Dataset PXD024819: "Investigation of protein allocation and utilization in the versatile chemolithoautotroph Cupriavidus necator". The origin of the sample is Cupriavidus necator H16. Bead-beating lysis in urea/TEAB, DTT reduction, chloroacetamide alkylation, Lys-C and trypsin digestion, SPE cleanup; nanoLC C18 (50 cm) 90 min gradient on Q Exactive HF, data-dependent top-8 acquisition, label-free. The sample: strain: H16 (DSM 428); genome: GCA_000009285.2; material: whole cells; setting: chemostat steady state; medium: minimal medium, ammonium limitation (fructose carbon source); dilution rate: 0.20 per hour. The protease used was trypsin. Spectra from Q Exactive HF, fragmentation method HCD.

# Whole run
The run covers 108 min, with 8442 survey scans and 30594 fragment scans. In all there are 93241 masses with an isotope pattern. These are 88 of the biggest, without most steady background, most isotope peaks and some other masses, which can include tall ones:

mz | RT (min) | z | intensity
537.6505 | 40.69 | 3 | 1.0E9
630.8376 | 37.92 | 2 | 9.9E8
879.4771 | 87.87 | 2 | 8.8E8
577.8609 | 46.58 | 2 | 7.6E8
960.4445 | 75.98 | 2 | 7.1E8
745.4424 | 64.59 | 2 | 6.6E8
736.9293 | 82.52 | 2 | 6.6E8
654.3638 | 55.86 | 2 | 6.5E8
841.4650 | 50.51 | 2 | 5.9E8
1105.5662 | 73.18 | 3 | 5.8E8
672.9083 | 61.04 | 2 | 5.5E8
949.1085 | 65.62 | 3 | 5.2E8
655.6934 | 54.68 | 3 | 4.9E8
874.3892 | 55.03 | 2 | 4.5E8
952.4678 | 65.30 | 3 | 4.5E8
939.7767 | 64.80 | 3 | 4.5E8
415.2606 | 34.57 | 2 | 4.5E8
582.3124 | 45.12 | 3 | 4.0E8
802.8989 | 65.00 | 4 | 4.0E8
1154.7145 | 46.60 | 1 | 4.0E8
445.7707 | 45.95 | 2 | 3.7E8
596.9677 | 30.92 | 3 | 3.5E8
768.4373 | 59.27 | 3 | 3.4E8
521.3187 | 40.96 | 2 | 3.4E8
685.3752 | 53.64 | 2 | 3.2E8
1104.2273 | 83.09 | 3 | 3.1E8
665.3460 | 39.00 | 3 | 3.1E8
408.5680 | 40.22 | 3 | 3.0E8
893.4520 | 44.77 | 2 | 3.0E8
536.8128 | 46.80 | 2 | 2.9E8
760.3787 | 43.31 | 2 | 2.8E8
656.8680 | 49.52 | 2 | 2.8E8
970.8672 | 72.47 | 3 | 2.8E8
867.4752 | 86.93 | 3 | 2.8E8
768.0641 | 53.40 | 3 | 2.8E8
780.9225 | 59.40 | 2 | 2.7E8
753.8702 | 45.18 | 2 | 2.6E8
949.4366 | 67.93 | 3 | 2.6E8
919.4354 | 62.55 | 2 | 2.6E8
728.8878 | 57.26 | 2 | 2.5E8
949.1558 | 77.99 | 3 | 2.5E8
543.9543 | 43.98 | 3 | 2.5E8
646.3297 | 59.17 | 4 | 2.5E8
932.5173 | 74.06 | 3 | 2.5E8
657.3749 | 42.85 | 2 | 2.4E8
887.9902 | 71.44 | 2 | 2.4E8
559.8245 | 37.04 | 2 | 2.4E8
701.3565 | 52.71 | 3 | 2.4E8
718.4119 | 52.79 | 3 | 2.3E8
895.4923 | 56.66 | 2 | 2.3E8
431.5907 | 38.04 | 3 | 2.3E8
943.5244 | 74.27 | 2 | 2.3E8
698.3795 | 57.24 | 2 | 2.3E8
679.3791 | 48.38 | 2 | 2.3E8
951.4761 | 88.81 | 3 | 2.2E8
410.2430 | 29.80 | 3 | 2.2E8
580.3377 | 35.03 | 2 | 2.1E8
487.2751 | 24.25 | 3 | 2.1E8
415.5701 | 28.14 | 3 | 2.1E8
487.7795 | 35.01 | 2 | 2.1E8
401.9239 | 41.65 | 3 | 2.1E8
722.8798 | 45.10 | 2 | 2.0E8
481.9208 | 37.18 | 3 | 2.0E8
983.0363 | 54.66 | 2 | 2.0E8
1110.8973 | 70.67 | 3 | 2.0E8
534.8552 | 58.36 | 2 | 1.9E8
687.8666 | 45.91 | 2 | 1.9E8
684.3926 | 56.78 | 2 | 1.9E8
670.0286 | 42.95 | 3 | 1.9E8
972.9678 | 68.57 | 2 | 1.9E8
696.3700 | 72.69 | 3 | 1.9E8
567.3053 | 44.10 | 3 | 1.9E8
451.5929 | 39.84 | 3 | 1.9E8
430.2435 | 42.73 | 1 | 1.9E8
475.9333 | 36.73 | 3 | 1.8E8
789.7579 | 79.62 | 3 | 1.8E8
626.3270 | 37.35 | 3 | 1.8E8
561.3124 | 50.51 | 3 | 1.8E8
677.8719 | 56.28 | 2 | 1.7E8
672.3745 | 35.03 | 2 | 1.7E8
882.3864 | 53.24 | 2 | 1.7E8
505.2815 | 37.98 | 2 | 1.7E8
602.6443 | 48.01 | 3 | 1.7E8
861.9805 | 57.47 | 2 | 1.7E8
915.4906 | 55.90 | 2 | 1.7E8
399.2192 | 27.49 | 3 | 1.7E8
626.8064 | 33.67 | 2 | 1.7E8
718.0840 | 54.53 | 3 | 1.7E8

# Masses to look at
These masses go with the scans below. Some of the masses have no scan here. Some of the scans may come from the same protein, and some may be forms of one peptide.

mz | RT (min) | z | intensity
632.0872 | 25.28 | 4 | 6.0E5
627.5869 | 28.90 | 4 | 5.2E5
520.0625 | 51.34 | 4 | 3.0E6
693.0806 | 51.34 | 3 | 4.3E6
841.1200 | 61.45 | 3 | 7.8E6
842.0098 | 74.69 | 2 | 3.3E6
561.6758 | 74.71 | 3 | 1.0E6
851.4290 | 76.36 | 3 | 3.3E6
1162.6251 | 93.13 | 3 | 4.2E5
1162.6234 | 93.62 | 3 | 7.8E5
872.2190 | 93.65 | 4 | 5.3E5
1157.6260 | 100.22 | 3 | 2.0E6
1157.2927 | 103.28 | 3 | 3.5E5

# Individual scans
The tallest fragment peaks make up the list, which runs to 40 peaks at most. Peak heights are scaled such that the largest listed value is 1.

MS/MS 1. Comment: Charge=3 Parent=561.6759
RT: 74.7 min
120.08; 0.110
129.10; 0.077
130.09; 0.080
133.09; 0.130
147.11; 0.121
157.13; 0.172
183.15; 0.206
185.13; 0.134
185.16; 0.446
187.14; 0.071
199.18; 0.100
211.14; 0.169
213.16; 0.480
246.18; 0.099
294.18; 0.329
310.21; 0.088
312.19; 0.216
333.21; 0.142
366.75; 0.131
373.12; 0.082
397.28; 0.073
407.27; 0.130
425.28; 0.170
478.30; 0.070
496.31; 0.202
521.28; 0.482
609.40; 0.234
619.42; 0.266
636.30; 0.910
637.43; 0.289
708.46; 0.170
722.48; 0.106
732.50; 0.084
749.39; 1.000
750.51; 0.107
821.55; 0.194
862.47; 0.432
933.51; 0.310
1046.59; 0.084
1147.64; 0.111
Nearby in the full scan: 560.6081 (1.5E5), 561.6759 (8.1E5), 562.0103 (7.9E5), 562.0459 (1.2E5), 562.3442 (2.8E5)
Leading candidate: IVLPLTLAILDGMSVK (prob. 99%)
From: Chemotaxis protein CheA (cheA1, Q0K4N4)
Labelled peaks:
120.08; 0.110 [unknown]
129.10; 0.077 [y1-H2O]
130.09; 0.080 [y1-NH3]
133.09; 0.130 [unknown]
147.11; 0.121 [y1]
157.13; 0.172 [internal LA-CO]
183.15; 0.206 [internal LP-CO]
185.13; 0.134 [internal LA]
185.16; 0.446 [a2]
187.14; 0.071 [unknown]
199.18; 0.100 [unknown]
211.14; 0.169 [internal LP]
213.16; 0.480 [b2]
246.18; 0.099 [y2]
294.18; 0.329 [internal PLT-H2O]
310.21; 0.088 [internal VLP]
312.19; 0.216 [internal PLT]
333.21; 0.142 [y3]
366.75; 0.131 [unknown]
373.12; 0.082 [unknown]
397.28; 0.073 [unknown]
407.27; 0.130 [unknown]
425.28; 0.170 [internal LPLT]
478.30; 0.070 [unknown]
496.31; 0.202 [internal PLTLA]
521.28; 0.482 [y5]
609.40; 0.234 [internal PLTLAI]
619.42; 0.266 [b6-H2O]
636.30; 0.910 [y6]
637.43; 0.289 [b6]
708.46; 0.170 [unknown]
722.48; 0.106 [unknown]
732.50; 0.084 [b7-H2O]
749.39; 1.000 [y7]
750.51; 0.107 [b7]
821.55; 0.194 [b8]
862.47; 0.432 [y8]
933.51; 0.310 [y9]
1046.59; 0.084 [y10]
1147.64; 0.111 [y11]

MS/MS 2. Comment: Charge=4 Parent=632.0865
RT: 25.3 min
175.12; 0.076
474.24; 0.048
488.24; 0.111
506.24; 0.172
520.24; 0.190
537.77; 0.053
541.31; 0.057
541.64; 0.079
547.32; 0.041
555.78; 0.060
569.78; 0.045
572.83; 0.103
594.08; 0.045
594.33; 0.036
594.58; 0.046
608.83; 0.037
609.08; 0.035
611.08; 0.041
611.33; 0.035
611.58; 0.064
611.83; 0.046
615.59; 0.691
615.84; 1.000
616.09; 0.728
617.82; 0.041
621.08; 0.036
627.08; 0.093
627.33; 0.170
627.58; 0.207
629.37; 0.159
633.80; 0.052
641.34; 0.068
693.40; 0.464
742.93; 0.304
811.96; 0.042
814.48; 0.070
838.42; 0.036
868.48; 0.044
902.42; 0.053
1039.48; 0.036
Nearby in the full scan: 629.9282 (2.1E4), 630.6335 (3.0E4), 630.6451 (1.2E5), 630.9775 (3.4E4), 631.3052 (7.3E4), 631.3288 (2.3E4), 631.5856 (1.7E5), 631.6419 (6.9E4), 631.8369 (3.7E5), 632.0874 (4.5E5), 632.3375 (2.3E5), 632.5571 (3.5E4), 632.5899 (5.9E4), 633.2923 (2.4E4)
Leading candidate: RNIQEM[+15.9949]GGHVQISSRPGLGTTIR with an M+2 precursor (prob. 90%)
From: Chemotaxis protein CheA (cheA1, Q0K4N4)
Labelled peaks:
175.12; 0.076 [y1]
474.24; 0.048 [unknown]
488.24; 0.111 [unknown]
506.24; 0.172 [unknown]
520.24; 0.190 [b9²⁺]
537.77; 0.053 [unknown]
541.31; 0.057 [y15³⁺]
541.64; 0.079 [y15³⁺+i]
547.32; 0.041 [y5]
555.78; 0.060 [unknown]
569.78; 0.045 [b10²⁺]
572.83; 0.103 [y11²⁺]
594.08; 0.045 [unknown]
594.33; 0.036 [unknown]
594.58; 0.046 [unknown]
608.83; 0.037 [unknown]
609.08; 0.035 [unknown]
611.08; 0.041 [unknown]
611.33; 0.035 [unknown]
611.58; 0.064 [unknown]
611.83; 0.046 [unknown]
615.59; 0.691 [p-CH4SO⁴⁺]
615.84; 1.000 [p-CH4SO⁴⁺+i]
616.09; 0.728 [p-CH4SO⁴⁺+2i]
617.82; 0.041 [unknown]
621.08; 0.036 [unknown]
627.08; 0.093 [p-H2O⁴⁺]
627.33; 0.170 [p-NH3⁴⁺]
627.58; 0.207 [p-NH3⁴⁺+i]
629.37; 0.159 [y12²⁺]
633.80; 0.052 [b11²⁺]
641.34; 0.068 [b5]
693.40; 0.464 [y13²⁺]
742.93; 0.304 [y14²⁺]
811.96; 0.042 [unknown]
814.48; 0.070 [y8]
838.42; 0.036 [b8-CH4SO]
868.48; 0.044 [y17²⁺]
902.42; 0.053 [b8]
1039.48; 0.036 [b9]

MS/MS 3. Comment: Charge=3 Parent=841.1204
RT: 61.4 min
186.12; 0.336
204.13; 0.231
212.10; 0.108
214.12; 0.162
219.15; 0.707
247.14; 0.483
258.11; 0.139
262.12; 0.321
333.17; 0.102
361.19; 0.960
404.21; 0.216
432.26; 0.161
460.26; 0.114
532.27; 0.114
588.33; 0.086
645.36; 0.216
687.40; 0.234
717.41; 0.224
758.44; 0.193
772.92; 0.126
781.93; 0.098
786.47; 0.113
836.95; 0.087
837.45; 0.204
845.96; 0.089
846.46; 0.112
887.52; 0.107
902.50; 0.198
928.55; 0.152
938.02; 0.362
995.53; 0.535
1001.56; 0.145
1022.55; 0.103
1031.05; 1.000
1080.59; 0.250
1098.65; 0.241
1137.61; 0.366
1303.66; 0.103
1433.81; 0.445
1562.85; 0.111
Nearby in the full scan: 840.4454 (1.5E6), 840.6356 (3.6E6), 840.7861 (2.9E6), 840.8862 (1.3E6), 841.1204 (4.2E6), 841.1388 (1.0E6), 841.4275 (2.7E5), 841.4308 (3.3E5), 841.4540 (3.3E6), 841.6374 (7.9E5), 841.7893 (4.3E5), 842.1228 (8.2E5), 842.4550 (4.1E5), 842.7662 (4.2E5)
Leading candidate: VFNVADALQEPTHGIAVILQAEGK with an M+1 precursor (prob. 99%)
From: Chemotaxis protein CheA (cheA1, Q0K4N4)
Labelled peaks:
186.12; 0.336 [y2-H2O]
204.13; 0.231 [y2]
212.10; 0.108 [unknown]
214.12; 0.162 [internal NV]
219.15; 0.707 [a2]
247.14; 0.483 [b2]
258.11; 0.139 [internal QE]
262.12; 0.321 [internal FN]
333.17; 0.102 [y3]
361.19; 0.960 [b3]
404.21; 0.216 [y4]
432.26; 0.161 [a4]
460.26; 0.114 [b4]
532.27; 0.114 [y5]
588.33; 0.086 [unknown]
645.36; 0.216 [y6]
687.40; 0.234 [unknown]
717.41; 0.224 [y14²⁺]
758.44; 0.193 [y7]
772.92; 0.126 [y15-H2O²⁺]
781.93; 0.098 [y15²⁺]
786.47; 0.113 [unknown]
836.95; 0.087 [y16-H2O²⁺]
837.45; 0.204 [y16-NH3²⁺]
845.96; 0.089 [y16²⁺]
846.46; 0.112 [y16²⁺+i]
887.52; 0.107 [unknown]
902.50; 0.198 [y17²⁺]
928.55; 0.152 [y9]
938.02; 0.362 [y18²⁺]
995.53; 0.535 [y19²⁺]
1001.56; 0.145 [unknown]
1022.55; 0.103 [y20-NH3²⁺]
1031.05; 1.000 [y20²⁺]
1080.59; 0.250 [y21²⁺]
1098.65; 0.241 [y11]
1137.61; 0.366 [y22²⁺]
1303.66; 0.103 [unknown]
1433.81; 0.445 [y14]
1562.85; 0.111 [y15]

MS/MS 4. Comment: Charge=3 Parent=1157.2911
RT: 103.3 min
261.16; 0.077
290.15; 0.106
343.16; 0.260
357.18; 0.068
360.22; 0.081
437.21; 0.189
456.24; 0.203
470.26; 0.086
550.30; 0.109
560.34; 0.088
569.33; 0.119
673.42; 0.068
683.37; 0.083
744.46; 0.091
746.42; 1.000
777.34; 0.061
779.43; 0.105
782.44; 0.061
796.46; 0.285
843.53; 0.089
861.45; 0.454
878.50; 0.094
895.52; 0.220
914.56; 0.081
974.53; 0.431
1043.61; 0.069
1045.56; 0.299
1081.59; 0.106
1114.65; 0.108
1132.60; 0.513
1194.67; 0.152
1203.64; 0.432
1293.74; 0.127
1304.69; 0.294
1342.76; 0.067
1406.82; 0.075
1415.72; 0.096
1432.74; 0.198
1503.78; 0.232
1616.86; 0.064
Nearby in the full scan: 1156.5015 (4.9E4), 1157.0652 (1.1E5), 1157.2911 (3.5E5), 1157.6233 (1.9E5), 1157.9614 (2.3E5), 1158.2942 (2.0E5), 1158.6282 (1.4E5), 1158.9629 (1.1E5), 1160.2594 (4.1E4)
Leading candidate: VDQIINLVGELVITQSMLAQTASALDPVLFDR (prob. 99%)
From: Chemotaxis protein CheA (cheA1, Q0K4N4)
Labelled peaks:
261.16; 0.077 [unknown]
290.15; 0.106 [y2]
343.16; 0.260 [b3]
357.18; 0.068 [internal DQI]
360.22; 0.081 [unknown]
437.21; 0.189 [y3]
456.24; 0.203 [b4]
470.26; 0.086 [internal DQII]
550.30; 0.109 [y4]
560.34; 0.088 [unknown]
569.33; 0.119 [b5]
673.42; 0.068 [unknown]
683.37; 0.083 [b6]
744.46; 0.091 [unknown]
746.42; 1.000 [y6]
777.34; 0.061 [unknown]
779.43; 0.105 [b7-NH3]
782.44; 0.061 [unknown]
796.46; 0.285 [b7]
843.53; 0.089 [unknown]
861.45; 0.454 [y7]
878.50; 0.094 [b8-NH3]
895.52; 0.220 [b8]
914.56; 0.081 [unknown]
974.53; 0.431 [y8]
1043.61; 0.069 [unknown]
1045.56; 0.299 [y9]
1081.59; 0.106 [b10]
1114.65; 0.108 [unknown]
1132.60; 0.513 [y10]
1194.67; 0.152 [b11]
1203.64; 0.432 [y11]
1293.74; 0.127 [b12]
1304.69; 0.294 [y12]
1342.76; 0.067 [unknown]
1406.82; 0.075 [b13]
1415.72; 0.096 [y13-NH3]
1432.74; 0.198 [y13]
1503.78; 0.232 [y14]
1616.86; 0.064 [y15]

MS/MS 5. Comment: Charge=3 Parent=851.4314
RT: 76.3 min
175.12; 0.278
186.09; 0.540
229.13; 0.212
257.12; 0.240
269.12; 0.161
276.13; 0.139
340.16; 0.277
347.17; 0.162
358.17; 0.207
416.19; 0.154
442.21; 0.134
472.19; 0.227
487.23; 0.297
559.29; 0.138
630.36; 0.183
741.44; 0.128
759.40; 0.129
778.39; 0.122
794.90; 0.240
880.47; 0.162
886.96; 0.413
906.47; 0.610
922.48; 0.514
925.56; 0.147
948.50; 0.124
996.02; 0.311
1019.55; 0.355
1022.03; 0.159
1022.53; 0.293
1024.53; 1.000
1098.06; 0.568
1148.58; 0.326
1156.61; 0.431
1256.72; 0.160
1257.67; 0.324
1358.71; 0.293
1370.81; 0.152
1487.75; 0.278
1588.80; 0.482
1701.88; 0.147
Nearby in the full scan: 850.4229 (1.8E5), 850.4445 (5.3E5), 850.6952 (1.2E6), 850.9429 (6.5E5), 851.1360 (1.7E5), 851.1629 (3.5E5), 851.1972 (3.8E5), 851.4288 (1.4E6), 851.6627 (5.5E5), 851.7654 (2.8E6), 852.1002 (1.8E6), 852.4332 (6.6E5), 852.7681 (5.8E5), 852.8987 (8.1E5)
Leading candidate: GGAATFGFAALTETTHIFENLLDR (prob. 99%)
From: Chemotaxis protein CheA (cheA1, Q0K4N4)
Labelled peaks:
175.12; 0.278 [y1]
186.09; 0.540 [b3]
229.13; 0.212 [a4]
257.12; 0.240 [b4]
269.12; 0.161 [unknown]
276.13; 0.139 [internal GFA]
340.16; 0.277 [b5-H2O]
347.17; 0.162 [internal GFAA]
358.17; 0.207 [b5]
416.19; 0.154 [unknown]
442.21; 0.134 [unknown]
472.19; 0.227 [unknown]
487.23; 0.297 [b6-H2O]
559.29; 0.138 [unknown]
630.36; 0.183 [y5]
741.44; 0.128 [unknown]
759.40; 0.129 [y6]
778.39; 0.122 [unknown]
794.90; 0.240 [y13²⁺]
880.47; 0.162 [unknown]
886.96; 0.413 [y15²⁺]
906.47; 0.610 [y7]
922.48; 0.514 [y16²⁺]
925.56; 0.147 [unknown]
948.50; 0.124 [unknown]
996.02; 0.311 [y17²⁺]
1019.55; 0.355 [y8]
1022.03; 0.159 [unknown]
1022.53; 0.293 [unknown]
1024.53; 1.000 [y18²⁺]
1098.06; 0.568 [y19²⁺]
1148.58; 0.326 [y20²⁺]
1156.61; 0.431 [y9]
1256.72; 0.160 [unknown]
1257.67; 0.324 [unknown]
1358.71; 0.293 [y11]
1370.81; 0.152 [unknown]
1487.75; 0.278 [y12]
1588.80; 0.482 [y13]
1701.88; 0.147 [y14]

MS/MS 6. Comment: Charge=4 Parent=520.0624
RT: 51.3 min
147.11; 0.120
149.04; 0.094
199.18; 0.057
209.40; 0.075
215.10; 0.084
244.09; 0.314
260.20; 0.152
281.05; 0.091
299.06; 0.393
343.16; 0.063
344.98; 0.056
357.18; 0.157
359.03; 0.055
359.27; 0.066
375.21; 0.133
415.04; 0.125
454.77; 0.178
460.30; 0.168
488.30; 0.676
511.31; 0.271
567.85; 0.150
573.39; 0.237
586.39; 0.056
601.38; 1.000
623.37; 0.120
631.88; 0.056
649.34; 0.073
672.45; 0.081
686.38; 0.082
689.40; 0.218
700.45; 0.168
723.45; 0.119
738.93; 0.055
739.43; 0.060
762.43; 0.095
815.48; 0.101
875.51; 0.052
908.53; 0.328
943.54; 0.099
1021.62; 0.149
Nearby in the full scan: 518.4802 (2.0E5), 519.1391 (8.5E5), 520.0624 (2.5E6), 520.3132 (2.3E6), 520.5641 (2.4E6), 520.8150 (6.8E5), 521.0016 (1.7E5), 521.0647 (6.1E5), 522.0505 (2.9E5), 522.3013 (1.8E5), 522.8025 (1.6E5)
Leading candidate: RFALLVDQLIGQHQVVLK (prob. 99%)
From: Chemotaxis protein CheA (cheA1, Q0K4N4)
Labelled peaks:
147.11; 0.120 [y1]
149.04; 0.094 [unknown]
199.18; 0.057 [unknown]
209.40; 0.075 [unknown]
215.10; 0.084 [internal VD]
244.09; 0.314 [internal DQ]
260.20; 0.152 [y2]
281.05; 0.091 [unknown]
299.06; 0.393 [unknown]
343.16; 0.063 [internal VDQ]
344.98; 0.056 [unknown]
357.18; 0.157 [internal DQL]
359.03; 0.055 [unknown]
359.27; 0.066 [y3]
375.21; 0.133 [b3]
415.04; 0.125 [unknown]
454.77; 0.178 [y8²⁺]
460.30; 0.168 [a4]
488.30; 0.676 [b4]
511.31; 0.271 [y9²⁺]
567.85; 0.150 [y10²⁺]
573.39; 0.237 [a5]
586.39; 0.056 [y5]
601.38; 1.000 [b5]
623.37; 0.120 [y11-NH3²⁺]
631.88; 0.056 [y11²⁺]
649.34; 0.073 [unknown]
672.45; 0.081 [a6]
686.38; 0.082 [unknown]
689.40; 0.218 [y12²⁺]
700.45; 0.168 [b6]
723.45; 0.119 [y6]
738.93; 0.055 [y13²⁺]
739.43; 0.060 [y13²⁺+i]
762.43; 0.095 [unknown]
815.48; 0.101 [b7]
875.51; 0.052 [unknown]
908.53; 0.328 [y8]
943.54; 0.099 [b8]
1021.62; 0.149 [y9]

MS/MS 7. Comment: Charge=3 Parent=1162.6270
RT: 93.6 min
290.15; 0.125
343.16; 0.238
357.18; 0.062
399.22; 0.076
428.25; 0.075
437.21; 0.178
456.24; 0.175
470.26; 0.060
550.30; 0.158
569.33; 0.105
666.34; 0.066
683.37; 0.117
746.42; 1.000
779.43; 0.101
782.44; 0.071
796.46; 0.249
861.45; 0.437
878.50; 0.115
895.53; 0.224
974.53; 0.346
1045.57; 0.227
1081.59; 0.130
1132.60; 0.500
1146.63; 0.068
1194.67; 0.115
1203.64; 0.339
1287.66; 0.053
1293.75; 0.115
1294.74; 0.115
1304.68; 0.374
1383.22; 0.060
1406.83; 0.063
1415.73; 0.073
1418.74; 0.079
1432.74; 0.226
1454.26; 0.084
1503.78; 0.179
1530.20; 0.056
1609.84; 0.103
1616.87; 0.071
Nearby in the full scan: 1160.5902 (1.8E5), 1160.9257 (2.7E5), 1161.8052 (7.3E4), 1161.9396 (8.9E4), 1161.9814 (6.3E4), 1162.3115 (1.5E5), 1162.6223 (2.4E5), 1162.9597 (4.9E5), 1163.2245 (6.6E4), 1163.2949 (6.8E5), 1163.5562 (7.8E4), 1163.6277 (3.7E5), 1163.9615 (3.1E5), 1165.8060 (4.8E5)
Compared with scan 4, this peptide measures about 16.01 Da heavier. The peaks in common include that scan's y8, y9, y10, y11, y12, y13, y14 and y15.
Leading candidate: VDQIINLVGELVITQSM[+15.9949]LAQTASALDPVLFDR (prob. 99%)
From: Chemotaxis protein CheA (cheA1, Q0K4N4)
Labelled peaks:
290.15; 0.125 [y2]
343.16; 0.238 [b3]
357.18; 0.062 [internal DQI]
399.22; 0.076 [internal LVGE]
428.25; 0.075 [a4]
437.21; 0.178 [y3]
456.24; 0.175 [b4]
470.26; 0.060 [internal DQII]
550.30; 0.158 [y4]
569.33; 0.105 [b5]
666.34; 0.066 [b6-NH3]
683.37; 0.117 [b6]
746.42; 1.000 [y6]
779.43; 0.101 [b7-NH3]
782.44; 0.071 [unknown]
796.46; 0.249 [b7]
861.45; 0.437 [y7]
878.50; 0.115 [b8-NH3]
895.53; 0.224 [b8]
974.53; 0.346 [y8]
1045.57; 0.227 [y9]
1081.59; 0.130 [b10]
1132.60; 0.500 [y10]
1146.63; 0.068 [unknown]
1194.67; 0.115 [b11]
1203.64; 0.339 [y11]
1287.66; 0.053 [y12-NH3]
1293.75; 0.115 [b12]
1294.74; 0.115 [unknown]
1304.68; 0.374 [y12]
1383.22; 0.060 [unknown]
1406.83; 0.063 [b13]
1415.73; 0.073 [y13-NH3]
1418.74; 0.079 [unknown]
1432.74; 0.226 [y13]
1454.26; 0.084 [unknown]
1503.78; 0.179 [y14]
1530.20; 0.056 [unknown]
1609.84; 0.103 [unknown]
1616.87; 0.071 [y15]

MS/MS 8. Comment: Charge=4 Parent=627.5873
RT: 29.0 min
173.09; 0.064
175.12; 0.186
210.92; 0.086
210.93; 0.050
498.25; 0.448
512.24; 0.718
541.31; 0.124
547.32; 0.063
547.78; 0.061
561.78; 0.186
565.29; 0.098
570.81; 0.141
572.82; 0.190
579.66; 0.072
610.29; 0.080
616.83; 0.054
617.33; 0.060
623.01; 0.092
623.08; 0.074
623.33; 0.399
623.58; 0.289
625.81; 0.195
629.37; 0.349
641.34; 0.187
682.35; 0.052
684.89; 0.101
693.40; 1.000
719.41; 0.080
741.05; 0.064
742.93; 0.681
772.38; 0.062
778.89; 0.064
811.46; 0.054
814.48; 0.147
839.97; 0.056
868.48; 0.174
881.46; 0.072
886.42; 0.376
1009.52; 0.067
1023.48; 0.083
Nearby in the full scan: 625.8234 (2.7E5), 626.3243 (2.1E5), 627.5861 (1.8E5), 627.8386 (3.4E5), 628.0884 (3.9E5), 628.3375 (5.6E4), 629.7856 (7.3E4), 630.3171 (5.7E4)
Leading candidate: RNIQEMGGHVQISSRPGLGTTIR (prob. 99%)
From: Chemotaxis protein CheA (cheA1, Q0K4N4)
Labelled peaks:
173.09; 0.064 [unknown]
175.12; 0.186 [y1]
210.92; 0.086 [unknown]
210.93; 0.050 [unknown]
498.25; 0.448 [unknown]
512.24; 0.718 [b9²⁺]
541.31; 0.124 [y15³⁺]
547.32; 0.063 [y5]
547.78; 0.061 [unknown]
561.78; 0.186 [b10²⁺]
565.29; 0.098 [b15³⁺]
570.81; 0.141 [unknown]
572.82; 0.190 [y11²⁺]
579.66; 0.072 [unknown]
610.29; 0.080 [unknown]
616.83; 0.054 [unknown]
617.33; 0.060 [unknown]
623.01; 0.092 [y18³⁺]
623.08; 0.074 [p-H2O⁴⁺]
623.33; 0.399 [p-NH3⁴⁺]
623.58; 0.289 [p-NH3⁴⁺+i]
625.81; 0.195 [b11²⁺]
629.37; 0.349 [y12²⁺]
641.34; 0.187 [b5]
682.35; 0.052 [b12²⁺]
684.89; 0.101 [y13-NH3²⁺]
693.40; 1.000 [y13²⁺]
719.41; 0.080 [unknown]
741.05; 0.064 [unknown]
742.93; 0.681 [y14²⁺]
772.38; 0.062 [b6]
778.89; 0.064 [unknown]
811.46; 0.054 [y15²⁺]
814.48; 0.147 [y8]
839.97; 0.056 [y16²⁺]
868.48; 0.174 [y17²⁺]
881.46; 0.072 [unknown]
886.42; 0.376 [b8]
1009.52; 0.067 [b19²⁺]
1023.48; 0.083 [b9]

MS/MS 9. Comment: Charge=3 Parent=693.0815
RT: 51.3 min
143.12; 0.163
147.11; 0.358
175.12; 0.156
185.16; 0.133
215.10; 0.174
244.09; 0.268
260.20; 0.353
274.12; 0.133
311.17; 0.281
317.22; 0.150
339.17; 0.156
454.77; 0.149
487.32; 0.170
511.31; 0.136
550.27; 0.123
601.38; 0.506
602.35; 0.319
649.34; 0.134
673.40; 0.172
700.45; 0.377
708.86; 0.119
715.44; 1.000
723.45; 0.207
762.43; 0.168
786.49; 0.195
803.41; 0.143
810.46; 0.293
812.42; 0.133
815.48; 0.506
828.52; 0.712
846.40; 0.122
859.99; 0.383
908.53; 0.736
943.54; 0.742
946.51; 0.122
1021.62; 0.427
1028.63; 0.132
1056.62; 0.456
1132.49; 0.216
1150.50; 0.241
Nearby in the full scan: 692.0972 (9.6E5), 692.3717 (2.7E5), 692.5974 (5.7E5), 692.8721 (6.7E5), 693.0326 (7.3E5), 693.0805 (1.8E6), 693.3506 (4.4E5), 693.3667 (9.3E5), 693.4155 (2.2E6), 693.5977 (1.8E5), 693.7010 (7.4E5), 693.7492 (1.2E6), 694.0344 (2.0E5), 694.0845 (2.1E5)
Same neutral mass as scan 6, in a different charge state and at about the same time. Recurring here: scan 6's b8, y1, y2, y6, y8, y8²⁺, y9 and y9²⁺.
Leading candidate: RFALLVDQLIGQHQVVLK (prob. 99%)
From: Chemotaxis protein CheA (cheA1, Q0K4N4)
Labelled peaks:
143.12; 0.163 [unknown]
147.11; 0.358 [y1]
175.12; 0.156 [unknown]
185.16; 0.133 [unknown]
215.10; 0.174 [internal VD]
244.09; 0.268 [internal DQ]
260.20; 0.353 [y2]
274.12; 0.133 [unknown]
311.17; 0.281 [unknown]
317.22; 0.150 [unknown]
339.17; 0.156 [unknown]
454.77; 0.149 [y8²⁺]
487.32; 0.170 [unknown]
511.31; 0.136 [y9²⁺]
550.27; 0.123 [unknown]
601.38; 0.506 [b5]
602.35; 0.319 [unknown]
649.34; 0.134 [unknown]
673.40; 0.172 [unknown]
700.45; 0.377 [b6]
708.86; 0.119 [unknown]
715.44; 1.000 [unknown]
723.45; 0.207 [y6]
762.43; 0.168 [unknown]
786.49; 0.195 [unknown]
803.41; 0.143 [unknown]
810.46; 0.293 [b14²⁺]
812.42; 0.133 [unknown]
815.48; 0.506 [b7]
828.52; 0.712 [unknown]
846.40; 0.122 [unknown]
859.99; 0.383 [b15²⁺]
908.53; 0.736 [y8]
943.54; 0.742 [b8]
946.51; 0.122 [unknown]
1021.62; 0.427 [y9]
1028.63; 0.132 [a9]
1056.62; 0.456 [b9]
1132.49; 0.216 [unknown]
1150.50; 0.241 [unknown]

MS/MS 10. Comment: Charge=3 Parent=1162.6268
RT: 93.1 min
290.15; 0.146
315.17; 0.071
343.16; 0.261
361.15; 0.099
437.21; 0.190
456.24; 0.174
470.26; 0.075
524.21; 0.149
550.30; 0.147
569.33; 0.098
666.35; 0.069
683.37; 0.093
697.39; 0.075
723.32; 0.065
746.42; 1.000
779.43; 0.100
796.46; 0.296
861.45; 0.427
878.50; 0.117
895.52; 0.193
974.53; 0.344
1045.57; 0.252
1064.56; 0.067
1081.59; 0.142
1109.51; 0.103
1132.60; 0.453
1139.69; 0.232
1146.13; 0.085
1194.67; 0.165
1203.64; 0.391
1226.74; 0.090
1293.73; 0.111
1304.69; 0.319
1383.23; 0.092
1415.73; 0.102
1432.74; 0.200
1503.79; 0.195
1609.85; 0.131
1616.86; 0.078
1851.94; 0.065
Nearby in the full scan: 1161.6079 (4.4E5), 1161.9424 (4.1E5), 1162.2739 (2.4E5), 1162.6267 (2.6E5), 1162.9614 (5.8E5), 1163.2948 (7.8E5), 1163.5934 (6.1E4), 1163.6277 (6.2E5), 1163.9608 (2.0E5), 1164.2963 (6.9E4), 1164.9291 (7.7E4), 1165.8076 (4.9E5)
Same precursor as scan 7. The peaks in common include that scan's y8, y9, y10, y11, y12, y13, y14 and y15.
Leading candidate: VDQIINLVGELVITQSM[+15.9949]LAQTASALDPVLFDR (prob. 99%)
From: Chemotaxis protein CheA (cheA1, Q0K4N4)
Labelled peaks:
290.15; 0.146 [y2]
315.17; 0.071 [a3]
343.16; 0.261 [b3]
361.15; 0.099 [unknown]
437.21; 0.190 [y3]
456.24; 0.174 [b4]
470.26; 0.075 [internal DQII]
524.21; 0.149 [unknown]
550.30; 0.147 [y4]
569.33; 0.098 [b5]
666.35; 0.069 [b6-NH3]
683.37; 0.093 [b6]
697.39; 0.075 [unknown]
723.32; 0.065 [unknown]
746.42; 1.000 [y6]
779.43; 0.100 [b7-NH3]
796.46; 0.296 [b7]
861.45; 0.427 [y7]
878.50; 0.117 [b8-NH3]
895.52; 0.193 [b8]
974.53; 0.344 [y8]
1045.57; 0.252 [y9]
1064.56; 0.067 [b10-NH3]
1081.59; 0.142 [b10]
1109.51; 0.103 [unknown]
1132.60; 0.453 [y10]
1139.69; 0.232 [unknown]
1146.13; 0.085 [unknown]
1194.67; 0.165 [b11]
1203.64; 0.391 [y11]
1226.74; 0.090 [unknown]
1293.73; 0.111 [b12]
1304.69; 0.319 [y12]
1383.23; 0.092 [unknown]
1415.73; 0.102 [unknown]
1432.74; 0.200 [y13]
1503.79; 0.195 [y14]
1609.85; 0.131 [unknown]
1616.86; 0.078 [y15]
1851.94; 0.065 [unknown]

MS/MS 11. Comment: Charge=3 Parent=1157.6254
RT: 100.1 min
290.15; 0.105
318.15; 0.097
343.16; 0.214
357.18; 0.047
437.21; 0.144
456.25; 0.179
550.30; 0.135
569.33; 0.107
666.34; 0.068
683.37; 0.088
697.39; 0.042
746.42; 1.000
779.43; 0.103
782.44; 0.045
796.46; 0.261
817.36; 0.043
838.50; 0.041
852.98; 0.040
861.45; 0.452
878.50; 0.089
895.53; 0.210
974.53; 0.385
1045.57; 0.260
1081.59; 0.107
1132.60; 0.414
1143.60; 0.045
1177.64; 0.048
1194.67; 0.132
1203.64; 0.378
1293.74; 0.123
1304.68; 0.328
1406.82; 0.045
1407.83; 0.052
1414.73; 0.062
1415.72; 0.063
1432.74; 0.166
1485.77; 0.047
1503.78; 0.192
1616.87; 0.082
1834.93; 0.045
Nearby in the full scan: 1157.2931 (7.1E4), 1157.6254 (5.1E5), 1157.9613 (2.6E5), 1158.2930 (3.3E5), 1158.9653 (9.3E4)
Leading candidate: VDQIINLVGELVITQSMLAQTASALDPVLFDR with an M+1 precursor (prob. 99%)
From: Chemotaxis protein CheA (cheA1, Q0K4N4)
Labelled peaks:
290.15; 0.105 [y2]
318.15; 0.097 [unknown]
343.16; 0.214 [b3]
357.18; 0.047 [internal DQI]
437.21; 0.144 [y3]
456.25; 0.179 [b4]
550.30; 0.135 [y4]
569.33; 0.107 [b5]
666.34; 0.068 [b6-NH3]
683.37; 0.088 [b6]
697.39; 0.042 [unknown]
746.42; 1.000 [y6]
779.43; 0.103 [b7-NH3]
782.44; 0.045 [unknown]
796.46; 0.261 [b7]
817.36; 0.043 [unknown]
838.50; 0.041 [unknown]
852.98; 0.040 [unknown]
861.45; 0.452 [y7]
878.50; 0.089 [b8-NH3]
895.53; 0.210 [b8]
974.53; 0.385 [y8]
1045.57; 0.260 [y9]
1081.59; 0.107 [b10]
1132.60; 0.414 [y10]
1143.60; 0.045 [unknown]
1177.64; 0.048 [b11-NH3]
1194.67; 0.132 [b11]
1203.64; 0.378 [y11]
1293.74; 0.123 [b12]
1304.68; 0.328 [y12]
1406.82; 0.045 [b13]
1407.83; 0.052 [b13+i]
1414.73; 0.062 [y13-H2O]
1415.72; 0.063 [y13-NH3]
1432.74; 0.166 [y13]
1485.77; 0.047 [y14-H2O]
1503.78; 0.192 [y14]
1616.87; 0.082 [y15]
1834.93; 0.045 [y17]

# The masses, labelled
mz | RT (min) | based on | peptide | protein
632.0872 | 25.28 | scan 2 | RNIQEM[+15.9949]GGHVQISSRPGLGTTIR with an M+2 precursor | cheA1
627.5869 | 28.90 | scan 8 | RNIQEMGGHVQISSRPGLGTTIR | cheA1
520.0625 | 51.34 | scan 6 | RFALLVDQLIGQHQVVLK | cheA1
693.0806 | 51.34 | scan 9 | RFALLVDQLIGQHQVVLK | cheA1
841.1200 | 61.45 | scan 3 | VFNVADALQEPTHGIAVILQAEGK with an M+1 precursor | cheA1
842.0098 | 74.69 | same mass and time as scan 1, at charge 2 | IVLPLTLAILDGMSVK | cheA1
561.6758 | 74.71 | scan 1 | IVLPLTLAILDGMSVK | cheA1
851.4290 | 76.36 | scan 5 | GGAATFGFAALTETTHIFENLLDR | cheA1
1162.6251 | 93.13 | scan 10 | VDQIINLVGELVITQSM[+15.9949]LAQTASALDPVLFDR | cheA1
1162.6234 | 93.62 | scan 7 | VDQIINLVGELVITQSM[+15.9949]LAQTASALDPVLFDR | cheA1
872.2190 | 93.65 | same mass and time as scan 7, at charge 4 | VDQIINLVGELVITQSM[+15.9949]LAQTASALDPVLFDR | cheA1
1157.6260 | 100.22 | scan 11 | VDQIINLVGELVITQSMLAQTASALDPVLFDR with an M+1 precursor | cheA1
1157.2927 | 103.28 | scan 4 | VDQIINLVGELVITQSMLAQTASALDPVLFDR | cheA1

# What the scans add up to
- Scans 1, 2, 3, 4, 5, 6, 7, 8, 9, 10 and 11: 6 peptides of Chemotaxis protein CheA (cheA1, Q0K4N4). These scans cover residues 54-77, 283-314, 492-530 and 579-620 of its 666 residues.